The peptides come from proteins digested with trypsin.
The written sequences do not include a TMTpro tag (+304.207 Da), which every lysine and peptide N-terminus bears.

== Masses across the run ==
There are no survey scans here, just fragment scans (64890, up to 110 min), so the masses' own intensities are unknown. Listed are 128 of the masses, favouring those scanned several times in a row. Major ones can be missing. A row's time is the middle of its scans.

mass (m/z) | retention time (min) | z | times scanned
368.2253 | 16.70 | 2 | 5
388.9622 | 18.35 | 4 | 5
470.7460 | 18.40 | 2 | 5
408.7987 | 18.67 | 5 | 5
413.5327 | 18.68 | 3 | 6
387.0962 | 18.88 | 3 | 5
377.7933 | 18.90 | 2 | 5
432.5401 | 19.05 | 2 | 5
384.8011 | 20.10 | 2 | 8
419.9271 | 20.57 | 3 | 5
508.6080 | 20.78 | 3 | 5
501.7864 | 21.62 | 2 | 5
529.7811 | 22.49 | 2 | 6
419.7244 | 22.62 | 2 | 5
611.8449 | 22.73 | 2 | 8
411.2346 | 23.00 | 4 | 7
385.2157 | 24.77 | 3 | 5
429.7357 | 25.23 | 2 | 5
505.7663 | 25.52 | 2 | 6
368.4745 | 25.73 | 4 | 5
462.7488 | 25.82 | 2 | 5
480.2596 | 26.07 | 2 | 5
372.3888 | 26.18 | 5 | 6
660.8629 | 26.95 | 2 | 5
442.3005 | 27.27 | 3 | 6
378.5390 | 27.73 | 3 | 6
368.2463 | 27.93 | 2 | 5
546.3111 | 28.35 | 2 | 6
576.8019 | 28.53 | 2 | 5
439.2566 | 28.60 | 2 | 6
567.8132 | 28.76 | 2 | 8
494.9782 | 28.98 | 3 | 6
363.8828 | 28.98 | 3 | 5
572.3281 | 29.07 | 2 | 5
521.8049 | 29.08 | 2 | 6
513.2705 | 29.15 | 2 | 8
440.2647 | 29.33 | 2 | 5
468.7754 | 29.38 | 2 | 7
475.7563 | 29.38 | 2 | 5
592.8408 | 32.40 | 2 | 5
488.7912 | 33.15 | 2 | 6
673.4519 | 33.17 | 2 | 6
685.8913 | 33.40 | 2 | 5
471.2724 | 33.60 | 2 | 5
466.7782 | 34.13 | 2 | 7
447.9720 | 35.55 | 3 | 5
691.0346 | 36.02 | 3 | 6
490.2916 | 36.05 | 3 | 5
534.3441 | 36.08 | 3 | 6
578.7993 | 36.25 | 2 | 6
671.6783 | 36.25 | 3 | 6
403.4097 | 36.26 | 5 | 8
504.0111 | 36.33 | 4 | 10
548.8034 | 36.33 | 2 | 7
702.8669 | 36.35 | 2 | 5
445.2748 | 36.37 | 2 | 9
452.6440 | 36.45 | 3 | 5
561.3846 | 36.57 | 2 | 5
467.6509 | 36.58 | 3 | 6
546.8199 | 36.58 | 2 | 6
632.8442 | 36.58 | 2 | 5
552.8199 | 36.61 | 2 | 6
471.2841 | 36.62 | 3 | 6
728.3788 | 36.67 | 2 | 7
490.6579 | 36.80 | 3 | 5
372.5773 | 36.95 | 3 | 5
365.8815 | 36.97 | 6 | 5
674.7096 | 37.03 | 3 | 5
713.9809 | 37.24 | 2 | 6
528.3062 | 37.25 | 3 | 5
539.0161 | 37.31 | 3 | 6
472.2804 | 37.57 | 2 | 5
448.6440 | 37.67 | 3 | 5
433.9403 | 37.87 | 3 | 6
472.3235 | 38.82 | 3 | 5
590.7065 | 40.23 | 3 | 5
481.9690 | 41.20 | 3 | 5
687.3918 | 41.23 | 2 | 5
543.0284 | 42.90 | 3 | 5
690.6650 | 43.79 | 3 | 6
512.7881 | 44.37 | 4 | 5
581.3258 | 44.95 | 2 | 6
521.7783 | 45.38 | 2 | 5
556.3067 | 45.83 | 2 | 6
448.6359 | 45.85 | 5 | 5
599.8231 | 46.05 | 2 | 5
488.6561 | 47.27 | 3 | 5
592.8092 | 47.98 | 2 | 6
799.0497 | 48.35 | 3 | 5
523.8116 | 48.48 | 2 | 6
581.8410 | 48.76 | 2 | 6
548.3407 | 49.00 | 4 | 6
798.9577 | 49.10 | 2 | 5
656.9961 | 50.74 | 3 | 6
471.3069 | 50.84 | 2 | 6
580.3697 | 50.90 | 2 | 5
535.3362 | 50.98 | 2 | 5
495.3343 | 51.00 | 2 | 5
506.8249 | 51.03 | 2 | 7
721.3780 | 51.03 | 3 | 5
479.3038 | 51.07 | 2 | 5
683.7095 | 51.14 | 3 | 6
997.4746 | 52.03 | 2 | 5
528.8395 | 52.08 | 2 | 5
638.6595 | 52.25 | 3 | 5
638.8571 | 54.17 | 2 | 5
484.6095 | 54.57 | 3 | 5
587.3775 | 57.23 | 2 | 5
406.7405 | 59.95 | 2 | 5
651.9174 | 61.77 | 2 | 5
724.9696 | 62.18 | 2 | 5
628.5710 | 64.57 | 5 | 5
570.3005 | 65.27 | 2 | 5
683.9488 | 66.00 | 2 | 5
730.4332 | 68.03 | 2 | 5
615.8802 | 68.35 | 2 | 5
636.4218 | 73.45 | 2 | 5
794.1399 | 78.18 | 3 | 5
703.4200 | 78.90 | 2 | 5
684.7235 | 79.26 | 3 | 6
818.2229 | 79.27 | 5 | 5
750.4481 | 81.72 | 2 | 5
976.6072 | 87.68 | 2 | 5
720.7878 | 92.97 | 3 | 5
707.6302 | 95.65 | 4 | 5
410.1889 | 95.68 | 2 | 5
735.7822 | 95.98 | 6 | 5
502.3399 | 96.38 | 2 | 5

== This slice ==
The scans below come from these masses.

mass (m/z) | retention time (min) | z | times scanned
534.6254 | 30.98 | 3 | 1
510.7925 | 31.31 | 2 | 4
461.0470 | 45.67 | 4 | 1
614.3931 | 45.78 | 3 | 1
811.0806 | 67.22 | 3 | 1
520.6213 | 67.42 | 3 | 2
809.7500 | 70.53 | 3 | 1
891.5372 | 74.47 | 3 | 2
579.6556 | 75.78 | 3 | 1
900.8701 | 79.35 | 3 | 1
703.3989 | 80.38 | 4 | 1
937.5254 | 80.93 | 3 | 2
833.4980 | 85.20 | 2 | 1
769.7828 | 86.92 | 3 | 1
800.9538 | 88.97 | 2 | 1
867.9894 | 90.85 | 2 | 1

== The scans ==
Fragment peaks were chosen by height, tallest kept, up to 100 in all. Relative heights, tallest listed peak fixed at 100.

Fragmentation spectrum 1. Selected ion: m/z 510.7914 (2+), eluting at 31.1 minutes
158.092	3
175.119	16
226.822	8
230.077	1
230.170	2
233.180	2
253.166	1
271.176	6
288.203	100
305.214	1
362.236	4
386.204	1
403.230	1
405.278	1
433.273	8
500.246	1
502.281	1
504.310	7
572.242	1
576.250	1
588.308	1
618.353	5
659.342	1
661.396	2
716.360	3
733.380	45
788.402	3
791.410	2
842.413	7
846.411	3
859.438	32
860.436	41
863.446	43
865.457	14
Likeliest peptide: GAANDLR [near certain]
What each peak is: y1-NH3 = 158.092; y1 = 175.119; int(ND) = 230.077; y2-NH3 = 271.176; y2 = 288.203; intact tag = 305.214; b1 = 362.236; y3-NH3 = 386.204; y3 = 403.230; a2 = 405.278; b2 = 433.273; y4-NH3 = 500.246; p-NH3++ = 502.281; b3 = 504.310; y5 = 588.308; b4 = 618.353; y6 = 659.342; b5 = 733.380

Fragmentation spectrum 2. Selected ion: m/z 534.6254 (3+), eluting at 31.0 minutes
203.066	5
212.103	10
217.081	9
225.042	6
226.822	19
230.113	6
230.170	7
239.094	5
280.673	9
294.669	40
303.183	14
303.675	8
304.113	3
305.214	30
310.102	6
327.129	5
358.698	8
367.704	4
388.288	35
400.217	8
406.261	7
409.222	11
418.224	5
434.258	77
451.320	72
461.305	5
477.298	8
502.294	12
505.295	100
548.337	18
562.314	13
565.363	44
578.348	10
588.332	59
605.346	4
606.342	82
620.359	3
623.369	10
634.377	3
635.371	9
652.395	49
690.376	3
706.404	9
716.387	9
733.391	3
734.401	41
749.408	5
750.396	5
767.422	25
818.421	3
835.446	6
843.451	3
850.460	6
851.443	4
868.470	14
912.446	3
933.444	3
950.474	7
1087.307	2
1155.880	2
Likeliest peptide: EATQTDSNK [near certain]
What each peak is: int(DS) = 203.066; int(TQ-H2O) = 212.103; int(TD) = 217.081; int(TQ) = 230.113; int(TDS) = 304.113; intact tag = 305.214; a1 = 406.261; b1 = 434.258; y1 = 451.320; a2 = 477.298; b2 = 505.295; y2-NH3 = 548.337; y2 = 565.363; a3 = 578.348; b3-H2O = 588.332; b3 = 606.342; y3-NH3 = 635.371; y3 = 652.395; a4 = 706.404; b4-H2O = 716.387; b4 = 734.401; y4-H2O = 749.408; y4-NH3 = 750.396; y4 = 767.422; b5-NH3 = 818.421; b5 = 835.446; y5-H2O = 850.460; y5-NH3 = 851.443; y5 = 868.470; b6-NH3 = 933.444; b6 = 950.474

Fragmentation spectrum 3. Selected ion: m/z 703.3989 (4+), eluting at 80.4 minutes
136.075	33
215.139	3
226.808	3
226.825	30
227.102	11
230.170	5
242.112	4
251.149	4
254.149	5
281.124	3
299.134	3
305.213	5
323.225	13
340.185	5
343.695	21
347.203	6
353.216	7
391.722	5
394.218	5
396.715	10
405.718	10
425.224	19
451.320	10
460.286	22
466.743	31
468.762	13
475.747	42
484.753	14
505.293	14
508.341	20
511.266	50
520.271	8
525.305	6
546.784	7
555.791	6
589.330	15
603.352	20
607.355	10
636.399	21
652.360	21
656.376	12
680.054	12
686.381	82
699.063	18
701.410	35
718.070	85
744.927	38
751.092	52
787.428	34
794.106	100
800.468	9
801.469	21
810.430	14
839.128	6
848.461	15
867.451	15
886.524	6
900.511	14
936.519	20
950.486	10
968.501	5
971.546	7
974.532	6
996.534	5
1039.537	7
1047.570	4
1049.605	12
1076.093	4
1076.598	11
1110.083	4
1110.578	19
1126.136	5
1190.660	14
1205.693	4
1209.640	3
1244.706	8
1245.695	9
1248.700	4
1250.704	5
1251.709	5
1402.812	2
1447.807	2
Likeliest peptide: EAFGTGTAAVISPVGVLHYQGK [near certain]
What each peak is: imm Y = 136.075; int(PVG) = 254.149; intact tag = 305.213; int(PVGV) = 353.216; y4-NH3++ = 391.722; y1 = 451.320; y5++ = 468.762; b2 = 505.293; y2 = 508.341; y6++ = 525.305; y8++ = 603.352; y3 = 636.399; b3 = 652.360; y10++ = 701.410; y11++ = 744.927; y12++ = 801.469; b5 = 810.430; b6 = 867.451; y14++ = 886.524; y5 = 936.519; b7-H2O = 950.486; b7 = 968.501; b8 = 1039.537; y6 = 1049.605; b9 = 1110.578; y8 = 1205.693; b10 = 1209.640

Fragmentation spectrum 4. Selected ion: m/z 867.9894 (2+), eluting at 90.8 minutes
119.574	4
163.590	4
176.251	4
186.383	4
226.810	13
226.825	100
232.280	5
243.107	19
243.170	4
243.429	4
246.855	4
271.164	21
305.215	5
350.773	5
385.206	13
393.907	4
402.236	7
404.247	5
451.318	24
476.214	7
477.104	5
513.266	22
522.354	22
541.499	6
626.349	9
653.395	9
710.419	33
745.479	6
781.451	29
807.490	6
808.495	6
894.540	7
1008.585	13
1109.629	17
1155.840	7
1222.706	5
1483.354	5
Likeliest peptide: not identified

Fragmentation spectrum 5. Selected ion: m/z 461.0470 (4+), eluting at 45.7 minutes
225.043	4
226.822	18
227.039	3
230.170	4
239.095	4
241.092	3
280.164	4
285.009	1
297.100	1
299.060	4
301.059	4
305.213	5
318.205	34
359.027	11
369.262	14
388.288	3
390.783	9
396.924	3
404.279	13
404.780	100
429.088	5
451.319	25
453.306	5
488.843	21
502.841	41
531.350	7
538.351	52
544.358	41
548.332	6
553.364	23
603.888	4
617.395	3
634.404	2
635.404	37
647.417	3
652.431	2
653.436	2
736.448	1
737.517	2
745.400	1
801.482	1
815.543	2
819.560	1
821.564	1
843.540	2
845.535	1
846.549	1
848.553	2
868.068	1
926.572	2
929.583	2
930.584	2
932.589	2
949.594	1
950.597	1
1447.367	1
Likeliest peptide: KAPVTTPSK [near certain]
What each peak is: intact tag = 305.213; y3++ = 318.205; b1++ = 369.262; b2++ = 404.780; y1 = 451.319; b3++ = 453.306; b4++ = 502.841; y2 = 538.351; b5-H2O++ = 544.358; b5++ = 553.364; b6++ = 603.888; y3-H2O = 617.395; y3 = 635.404; y4 = 736.448; b1 = 737.517

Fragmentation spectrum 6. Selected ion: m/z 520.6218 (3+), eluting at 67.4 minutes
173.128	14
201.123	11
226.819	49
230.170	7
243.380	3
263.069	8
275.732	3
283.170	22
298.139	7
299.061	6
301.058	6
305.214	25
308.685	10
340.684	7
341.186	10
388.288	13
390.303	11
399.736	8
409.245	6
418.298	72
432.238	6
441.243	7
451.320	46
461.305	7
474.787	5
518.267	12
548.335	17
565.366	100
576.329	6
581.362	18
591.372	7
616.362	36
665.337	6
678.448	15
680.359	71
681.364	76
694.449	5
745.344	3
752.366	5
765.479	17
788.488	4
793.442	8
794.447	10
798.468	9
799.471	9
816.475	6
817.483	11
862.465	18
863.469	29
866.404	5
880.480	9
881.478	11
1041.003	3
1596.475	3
Likeliest peptide: LYLNSFNQTR [very likely]
What each peak is: intact tag = 305.214; a1 = 390.303; b1 = 418.298; y4 = 518.267; b2 = 581.362; y5 = 665.337; b3 = 694.449; y6 = 752.366; y7 = 866.404

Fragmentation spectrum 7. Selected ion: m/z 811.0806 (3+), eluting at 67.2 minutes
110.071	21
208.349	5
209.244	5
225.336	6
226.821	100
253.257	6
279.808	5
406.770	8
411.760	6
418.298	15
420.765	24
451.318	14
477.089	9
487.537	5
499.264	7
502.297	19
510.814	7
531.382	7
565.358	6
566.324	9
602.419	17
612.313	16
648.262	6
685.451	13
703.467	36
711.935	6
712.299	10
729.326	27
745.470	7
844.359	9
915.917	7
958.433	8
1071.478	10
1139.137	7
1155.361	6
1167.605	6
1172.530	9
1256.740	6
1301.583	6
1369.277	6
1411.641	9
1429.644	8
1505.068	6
Likeliest peptide: LLATHYQQTNLDW[+3.9949]YNSR [very likely]
What each peak is: imm H = 110.071; b5-H2O++ = 411.760; b1 = 418.298; b5++ = 420.765; b6++ = 502.297; b2 = 531.382; b7++ = 566.324; b3 = 602.419; b4-H2O = 685.451; b4 = 703.467; y5-NH3 = 712.299; y5 = 729.326; y6 = 844.359; y8 = 1071.478; y9 = 1172.530

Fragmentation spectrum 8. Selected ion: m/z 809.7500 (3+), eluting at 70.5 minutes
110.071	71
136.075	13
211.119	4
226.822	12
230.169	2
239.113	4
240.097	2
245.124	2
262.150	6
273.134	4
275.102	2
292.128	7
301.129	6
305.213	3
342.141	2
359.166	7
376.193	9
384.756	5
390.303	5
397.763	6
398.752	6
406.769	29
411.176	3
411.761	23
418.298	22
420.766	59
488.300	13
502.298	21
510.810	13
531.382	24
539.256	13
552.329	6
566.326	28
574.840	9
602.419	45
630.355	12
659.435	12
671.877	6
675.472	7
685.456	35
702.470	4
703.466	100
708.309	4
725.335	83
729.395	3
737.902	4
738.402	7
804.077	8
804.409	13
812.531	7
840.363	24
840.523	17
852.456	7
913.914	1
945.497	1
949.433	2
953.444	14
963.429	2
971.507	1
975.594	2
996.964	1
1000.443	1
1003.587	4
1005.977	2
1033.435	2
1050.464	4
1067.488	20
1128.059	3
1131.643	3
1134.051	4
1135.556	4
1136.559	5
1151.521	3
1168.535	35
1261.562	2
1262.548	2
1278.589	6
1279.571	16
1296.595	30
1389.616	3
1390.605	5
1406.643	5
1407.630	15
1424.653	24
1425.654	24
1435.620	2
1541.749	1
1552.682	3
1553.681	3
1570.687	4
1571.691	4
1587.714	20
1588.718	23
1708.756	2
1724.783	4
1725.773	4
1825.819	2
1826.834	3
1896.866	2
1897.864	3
Relative to scan 7, this peptide measures about 3.99 Da lighter. Recurring here: that scan's b1, b2, b3, b4, b5++, b6++ and b7++. Moved by the same mass: scan 7's y5 to 725.335, y6 to 840.363, y8 to 1067.488, y9 to 1168.535.
Likeliest peptide: LLATHYQQTNLDWYNSR [near certain]
What each peak is: imm H = 110.071; imm Y = 136.075; int(TH-CO) = 211.119; int(TH) = 239.113; y2-NH3 = 245.124; y2 = 262.150; int(HY-CO) = 273.134; int(YQ) = 292.128; int(HY) = 301.129; intact tag = 305.213; y3-NH3 = 359.166; y3 = 376.193; a1 = 390.303; b5-H2O++ = 411.761; b1 = 418.298; b5++ = 420.766; b6++ = 502.298; b2 = 531.382; y4 = 539.256; b7++ = 566.326; b3 = 602.419; b8++ = 630.355; b9-H2O++ = 671.877; a4 = 675.472; b4-H2O = 685.456; b4 = 703.466; y5-NH3 = 708.309; y5 = 725.335; b10++ = 737.902; b10++ isotope = 738.402; p-NH3+++ = 804.077; p-NH3+++ isotope = 804.409; a5 = 812.531; y6 = 840.363; b5 = 840.523; y7 = 953.444; a6 = 975.594; y16-NH3++ = 996.964; b6 = 1003.587; y8-NH3 = 1050.464; y8 = 1067.488; b7 = 1131.643; y9 = 1168.535; y10-H2O = 1278.589; y10-NH3 = 1279.571; y10 = 1296.595; y11-H2O = 1406.643; y11-NH3 = 1407.630; y11 = 1424.653; y11 isotope = 1425.654; y12-NH3 = 1570.687; y12-NH3 isotope = 1571.691; y12 = 1587.714; y12 isotope = 1588.718; y13 = 1724.783; y13 isotope = 1725.773; y14 = 1825.819; y14 isotope = 1826.834; y15 = 1896.866; y15 isotope = 1897.864

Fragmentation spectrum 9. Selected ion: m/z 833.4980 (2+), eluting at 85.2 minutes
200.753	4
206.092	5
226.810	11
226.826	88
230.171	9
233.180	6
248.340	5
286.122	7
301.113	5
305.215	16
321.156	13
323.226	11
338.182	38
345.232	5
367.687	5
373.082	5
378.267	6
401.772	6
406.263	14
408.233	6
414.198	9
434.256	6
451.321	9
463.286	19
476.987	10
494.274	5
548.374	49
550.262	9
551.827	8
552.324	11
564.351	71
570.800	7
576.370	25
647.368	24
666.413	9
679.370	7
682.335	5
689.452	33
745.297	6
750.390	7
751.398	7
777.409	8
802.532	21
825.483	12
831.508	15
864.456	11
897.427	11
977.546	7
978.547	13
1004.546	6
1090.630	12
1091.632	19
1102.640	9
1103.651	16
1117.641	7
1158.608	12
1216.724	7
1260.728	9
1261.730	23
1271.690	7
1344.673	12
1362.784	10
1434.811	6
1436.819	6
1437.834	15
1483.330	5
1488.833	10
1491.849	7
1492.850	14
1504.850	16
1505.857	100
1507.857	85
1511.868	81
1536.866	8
Likeliest peptide: TGILIANDLLYR [toss-up]; alternatively TGILIANDILYR [toss-up]
What each peak is (top candidate): int(AND) = 301.113; intact tag = 305.215; y2-NH3 = 321.156; y2 = 338.182; a1 = 378.267; b1 = 406.263; int(IAND) = 414.198; b2 = 463.286; a3 = 548.374; y4 = 564.351; b3 = 576.370; y5 = 679.370; b4 = 689.452; b5 = 802.532; y7 = 864.456; y8 = 977.546; y9 = 1090.630; b8 = 1102.640; y11 = 1260.728; b11 = 1491.849
Looks chimeric with: AEAAPAATGGGIPGMLPWPK, charge 3, m/z 834.13; its peaks: y1 = 451.321; b4 = 647.368; y4 = 831.508; b11 = 1158.608; b12 = 1271.690

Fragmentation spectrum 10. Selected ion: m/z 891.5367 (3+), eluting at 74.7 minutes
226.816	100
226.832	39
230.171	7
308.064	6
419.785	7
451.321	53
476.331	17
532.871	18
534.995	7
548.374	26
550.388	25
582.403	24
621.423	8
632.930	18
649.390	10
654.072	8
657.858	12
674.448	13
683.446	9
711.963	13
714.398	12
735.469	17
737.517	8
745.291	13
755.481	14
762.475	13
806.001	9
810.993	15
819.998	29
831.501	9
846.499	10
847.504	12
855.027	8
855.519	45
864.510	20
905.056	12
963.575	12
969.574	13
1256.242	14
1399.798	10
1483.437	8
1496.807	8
Likeliest peptide: KTLLVTTGSEAVENAVK [near certain]
What each peak is: b2++ = 419.785; y1 = 451.321; b3++ = 476.331; b4++ = 532.871; y2 = 550.388; b5++ = 582.403; y3 = 621.423; b6++ = 632.930; b7-H2O++ = 674.448; b7++ = 683.446; b8++ = 711.963; y4 = 735.469; b1 = 737.517; b9++ = 755.481; b10-H2O++ = 810.993; b10++ = 819.998; y5-H2O = 846.499; b11++ = 855.519; y5 = 864.510; b12++ = 905.056; y6 = 963.575; b13++ = 969.574

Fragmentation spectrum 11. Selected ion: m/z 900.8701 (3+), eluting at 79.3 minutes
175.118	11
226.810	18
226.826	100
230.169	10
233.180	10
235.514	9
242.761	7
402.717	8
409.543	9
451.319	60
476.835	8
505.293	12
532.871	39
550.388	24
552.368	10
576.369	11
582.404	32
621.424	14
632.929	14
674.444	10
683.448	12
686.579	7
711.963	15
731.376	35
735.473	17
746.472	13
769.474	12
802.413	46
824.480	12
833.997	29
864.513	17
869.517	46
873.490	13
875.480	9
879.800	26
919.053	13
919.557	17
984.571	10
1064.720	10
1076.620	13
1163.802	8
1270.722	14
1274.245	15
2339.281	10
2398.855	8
Compared with scan 10, this peptide measures about 28.00 Da heavier. The peaks in common include that scan's b6++, b7++, b8++, y1, y2, y3, y4 and y5. Moved by the same mass, divided by the ion's charge: scan 10's b9++ to 769.474, b10++ to 833.997, b11++ to 869.517, b12++ to 919.053.
Likeliest peptide: KTLLVTTGS[+27.9949]EAVENAVK [very likely]
What each peak is: y1 = 451.319; b4++ = 532.871; y2 = 550.388; b5++ = 582.404; y3 = 621.424; b6++ = 632.929; b7-H2O++ = 674.444; b7++ = 683.448; b8++ = 711.963; y4 = 735.473; b9++ = 769.474; b10++ = 833.997; y5 = 864.513; b11++ = 869.517; y14++ = 875.480; b12++ = 919.053; b12++ isotope = 919.557; b4 = 1064.720; b5 = 1163.802

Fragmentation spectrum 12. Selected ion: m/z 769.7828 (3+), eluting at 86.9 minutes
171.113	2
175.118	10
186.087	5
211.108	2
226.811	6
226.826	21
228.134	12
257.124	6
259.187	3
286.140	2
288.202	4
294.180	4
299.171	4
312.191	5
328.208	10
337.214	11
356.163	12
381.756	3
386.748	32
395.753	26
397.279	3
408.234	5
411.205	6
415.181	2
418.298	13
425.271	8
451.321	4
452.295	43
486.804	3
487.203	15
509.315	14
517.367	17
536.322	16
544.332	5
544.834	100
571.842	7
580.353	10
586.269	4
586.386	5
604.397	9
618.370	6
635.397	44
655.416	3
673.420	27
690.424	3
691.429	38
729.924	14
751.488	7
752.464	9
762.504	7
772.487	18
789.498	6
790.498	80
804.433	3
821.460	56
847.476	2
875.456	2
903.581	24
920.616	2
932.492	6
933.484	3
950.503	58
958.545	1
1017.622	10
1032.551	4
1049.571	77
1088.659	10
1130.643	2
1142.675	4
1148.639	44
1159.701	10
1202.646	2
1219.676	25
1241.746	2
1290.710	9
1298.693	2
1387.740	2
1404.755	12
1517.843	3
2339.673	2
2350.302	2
Likeliest peptide: LVSSVLNAAVVEGEPIHLR [near certain]
What each peak is: int(AV) = 171.113; y1 = 175.118; int(NA) = 186.087; int(LN) = 228.134; int(NAA) = 257.124; int(VEG) = 286.140; y2 = 288.202; int(LNA) = 299.171; y3-NH3 = 408.234; int(VEGE) = 415.181; b1 = 418.298; b2 = 517.367; b3-H2O = 586.386; b3 = 604.397; y5-NH3 = 618.370; y5 = 635.397; b4-H2O = 673.420; b4 = 691.429; a5 = 762.504; b5-H2O = 772.487; b5 = 790.498; y7-NH3 = 804.433; y7 = 821.460; b6 = 903.581; y8-H2O = 932.492; y8-NH3 = 933.484; y8 = 950.503; b7 = 1017.622; y9-NH3 = 1032.551; y9 = 1049.571; b8 = 1088.659; b9-NH3 = 1142.675; y10 = 1148.639; b9 = 1159.701; y11-NH3 = 1202.646; y11 = 1219.676; b10-NH3 = 1241.746; y12 = 1290.710; y13-NH3 = 1387.740; y13 = 1404.755; y14 = 1517.843

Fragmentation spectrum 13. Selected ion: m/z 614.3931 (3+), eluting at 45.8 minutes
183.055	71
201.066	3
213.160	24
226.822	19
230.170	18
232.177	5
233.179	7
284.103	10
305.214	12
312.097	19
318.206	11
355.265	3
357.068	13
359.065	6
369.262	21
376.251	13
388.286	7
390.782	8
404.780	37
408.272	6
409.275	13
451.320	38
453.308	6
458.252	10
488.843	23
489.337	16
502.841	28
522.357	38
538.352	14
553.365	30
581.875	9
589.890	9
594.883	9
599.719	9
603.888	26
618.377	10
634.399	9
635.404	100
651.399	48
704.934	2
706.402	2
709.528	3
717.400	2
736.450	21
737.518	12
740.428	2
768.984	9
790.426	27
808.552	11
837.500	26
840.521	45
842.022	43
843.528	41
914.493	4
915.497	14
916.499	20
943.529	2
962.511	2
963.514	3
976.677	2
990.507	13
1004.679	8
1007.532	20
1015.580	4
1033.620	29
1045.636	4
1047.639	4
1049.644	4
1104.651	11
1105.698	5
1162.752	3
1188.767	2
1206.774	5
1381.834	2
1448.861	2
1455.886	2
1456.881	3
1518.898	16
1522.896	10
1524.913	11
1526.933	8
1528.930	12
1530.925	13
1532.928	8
The same neutral mass as scan 5, at another charge and at about the same time. The peaks in common include scan 5's b4++, b5++, b6++, y1, y2, y3, y3++ and y4.
Likeliest peptide: KAPVTTPSK [near certain]
What each peak is: intact tag = 305.214; y3++ = 318.206; b1++ = 369.262; b2++ = 404.780; y1 = 451.320; b3++ = 453.308; b4++ = 502.841; y2 = 538.352; b5++ = 553.365; b6-H2O++ = 594.883; b6++ = 603.888; y3-NH3 = 618.377; y3 = 635.404; a1 = 709.528; y4 = 736.450; b1 = 737.518; b2 = 808.552; y5 = 837.500; a4 = 976.677; b4 = 1004.679; y7 = 1033.620; y8 = 1104.651; b6-H2O = 1188.767; b6 = 1206.774

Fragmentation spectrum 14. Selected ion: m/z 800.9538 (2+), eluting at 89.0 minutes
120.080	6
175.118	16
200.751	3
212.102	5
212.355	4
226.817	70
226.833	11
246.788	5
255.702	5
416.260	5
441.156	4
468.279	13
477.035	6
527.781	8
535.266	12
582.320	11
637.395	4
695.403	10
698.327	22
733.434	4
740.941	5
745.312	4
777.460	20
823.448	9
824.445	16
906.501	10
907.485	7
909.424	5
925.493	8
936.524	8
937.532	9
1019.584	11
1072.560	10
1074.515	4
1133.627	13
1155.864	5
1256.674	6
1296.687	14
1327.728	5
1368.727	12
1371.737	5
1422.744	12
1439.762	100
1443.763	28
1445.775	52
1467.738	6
Likeliest peptide: YNIETFLAAVR [near certain]
What each peak is: imm F = 120.080; y1 = 175.118; y4 = 416.260; b1 = 468.279; b2 = 582.320; b3 = 695.403; y7 = 777.460; b4 = 824.445; y8 = 906.501; b5-H2O = 907.485; b5 = 925.493; y9 = 1019.584; b6 = 1072.560; y10 = 1133.627; b8 = 1256.674; b9 = 1327.728

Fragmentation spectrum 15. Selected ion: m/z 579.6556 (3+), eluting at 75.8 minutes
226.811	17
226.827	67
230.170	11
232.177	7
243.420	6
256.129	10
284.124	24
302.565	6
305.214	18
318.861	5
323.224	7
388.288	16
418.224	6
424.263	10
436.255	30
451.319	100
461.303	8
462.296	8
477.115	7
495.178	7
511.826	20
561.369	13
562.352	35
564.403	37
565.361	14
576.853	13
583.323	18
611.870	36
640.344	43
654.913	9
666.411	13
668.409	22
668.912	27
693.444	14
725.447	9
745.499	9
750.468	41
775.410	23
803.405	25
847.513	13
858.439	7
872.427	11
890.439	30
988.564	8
Likeliest peptide: MFGYSPGELK [near certain]
What each peak is: int(PGE) = 284.124; intact tag = 305.214; y5++ = 424.263; b1 = 436.255; y1 = 451.319; y2 = 564.403; b2 = 583.323; b3 = 640.344; y3 = 693.444; y4 = 750.468; a4 = 775.410; b4 = 803.405; y5 = 847.513; b5-H2O = 872.427; b5 = 890.439

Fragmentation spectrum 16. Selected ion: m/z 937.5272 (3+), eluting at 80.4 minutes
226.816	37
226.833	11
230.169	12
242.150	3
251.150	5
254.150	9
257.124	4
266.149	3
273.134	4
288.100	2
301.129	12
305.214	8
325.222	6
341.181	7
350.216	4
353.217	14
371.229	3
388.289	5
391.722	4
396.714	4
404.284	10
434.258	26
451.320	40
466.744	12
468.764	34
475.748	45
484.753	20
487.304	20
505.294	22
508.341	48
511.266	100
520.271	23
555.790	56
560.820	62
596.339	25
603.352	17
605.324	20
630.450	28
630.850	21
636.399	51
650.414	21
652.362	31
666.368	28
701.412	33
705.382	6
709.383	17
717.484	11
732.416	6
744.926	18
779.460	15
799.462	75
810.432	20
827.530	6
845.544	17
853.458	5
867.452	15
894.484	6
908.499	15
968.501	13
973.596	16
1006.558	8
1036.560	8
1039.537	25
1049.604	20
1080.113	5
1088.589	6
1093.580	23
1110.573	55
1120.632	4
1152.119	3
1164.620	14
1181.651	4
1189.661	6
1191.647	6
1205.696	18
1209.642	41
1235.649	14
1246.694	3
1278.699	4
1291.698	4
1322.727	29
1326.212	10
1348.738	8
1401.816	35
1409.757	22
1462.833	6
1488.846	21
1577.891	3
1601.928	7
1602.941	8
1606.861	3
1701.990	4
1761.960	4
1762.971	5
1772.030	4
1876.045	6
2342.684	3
Same neutral mass as scan 3, at another charge and at about the same time. Recurring here: that scan's y2, y3, y5++, y6, y8, y8++, y10++ and y11++.
Likeliest peptide: EAFGTGTAAVISPVGVLHYQGK [near certain]
What each peak is: int(AAV) = 242.150; int(LH) = 251.150; int(PVG) = 254.150; int(HY-CO) = 273.134; int(HY) = 301.129; intact tag = 305.214; int(SPVG) = 341.181; int(VLH) = 350.216; int(PVGV) = 353.217; int(AVIS) = 371.229; y4-NH3++ = 391.722; b1 = 434.258; y1 = 451.320; y5++ = 468.764; b2 = 505.294; y2 = 508.341; y8++ = 603.352; y3 = 636.399; b3 = 652.362; y10++ = 701.412; b4 = 709.383; y11++ = 744.926; y4 = 799.462; b5 = 810.432; b6 = 867.452; b7 = 968.501; b18++ = 1006.558; b8 = 1039.537; y6 = 1049.604; y19++ = 1080.113; b9 = 1110.573; b20++ = 1152.119; a10 = 1181.651; y8 = 1205.696; b10 = 1209.642; b11 = 1322.727; y10 = 1401.816; b12 = 1409.757; y11 = 1488.846; y12 = 1601.928; y12 isotope = 1602.941; b16 = 1761.960; b16 isotope = 1762.971; y14 = 1772.030

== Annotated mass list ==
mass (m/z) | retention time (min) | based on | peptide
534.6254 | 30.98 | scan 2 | EATQTDSNK
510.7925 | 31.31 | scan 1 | GAANDLR
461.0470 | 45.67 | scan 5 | KAPVTTPSK
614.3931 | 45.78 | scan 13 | KAPVTTPSK
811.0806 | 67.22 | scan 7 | LLATHYQQTNLDW[+3.9949]YNSR
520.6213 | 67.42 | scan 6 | LYLNSFNQTR
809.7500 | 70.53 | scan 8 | LLATHYQQTNLDWYNSR
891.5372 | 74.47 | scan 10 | KTLLVTTGSEAVENAVK
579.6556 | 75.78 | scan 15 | MFGYSPGELK
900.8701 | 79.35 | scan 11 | KTLLVTTGS[+27.9949]EAVENAVK
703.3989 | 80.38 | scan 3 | EAFGTGTAAVISPVGVLHYQGK
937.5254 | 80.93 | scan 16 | EAFGTGTAAVISPVGVLHYQGK
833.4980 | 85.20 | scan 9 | TGILIANDLLYR (I or L uncertain)
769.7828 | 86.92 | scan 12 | LVSSVLNAAVVEGEPIHLR
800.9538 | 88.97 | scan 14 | YNIETFLAAVR
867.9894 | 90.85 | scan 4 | not assigned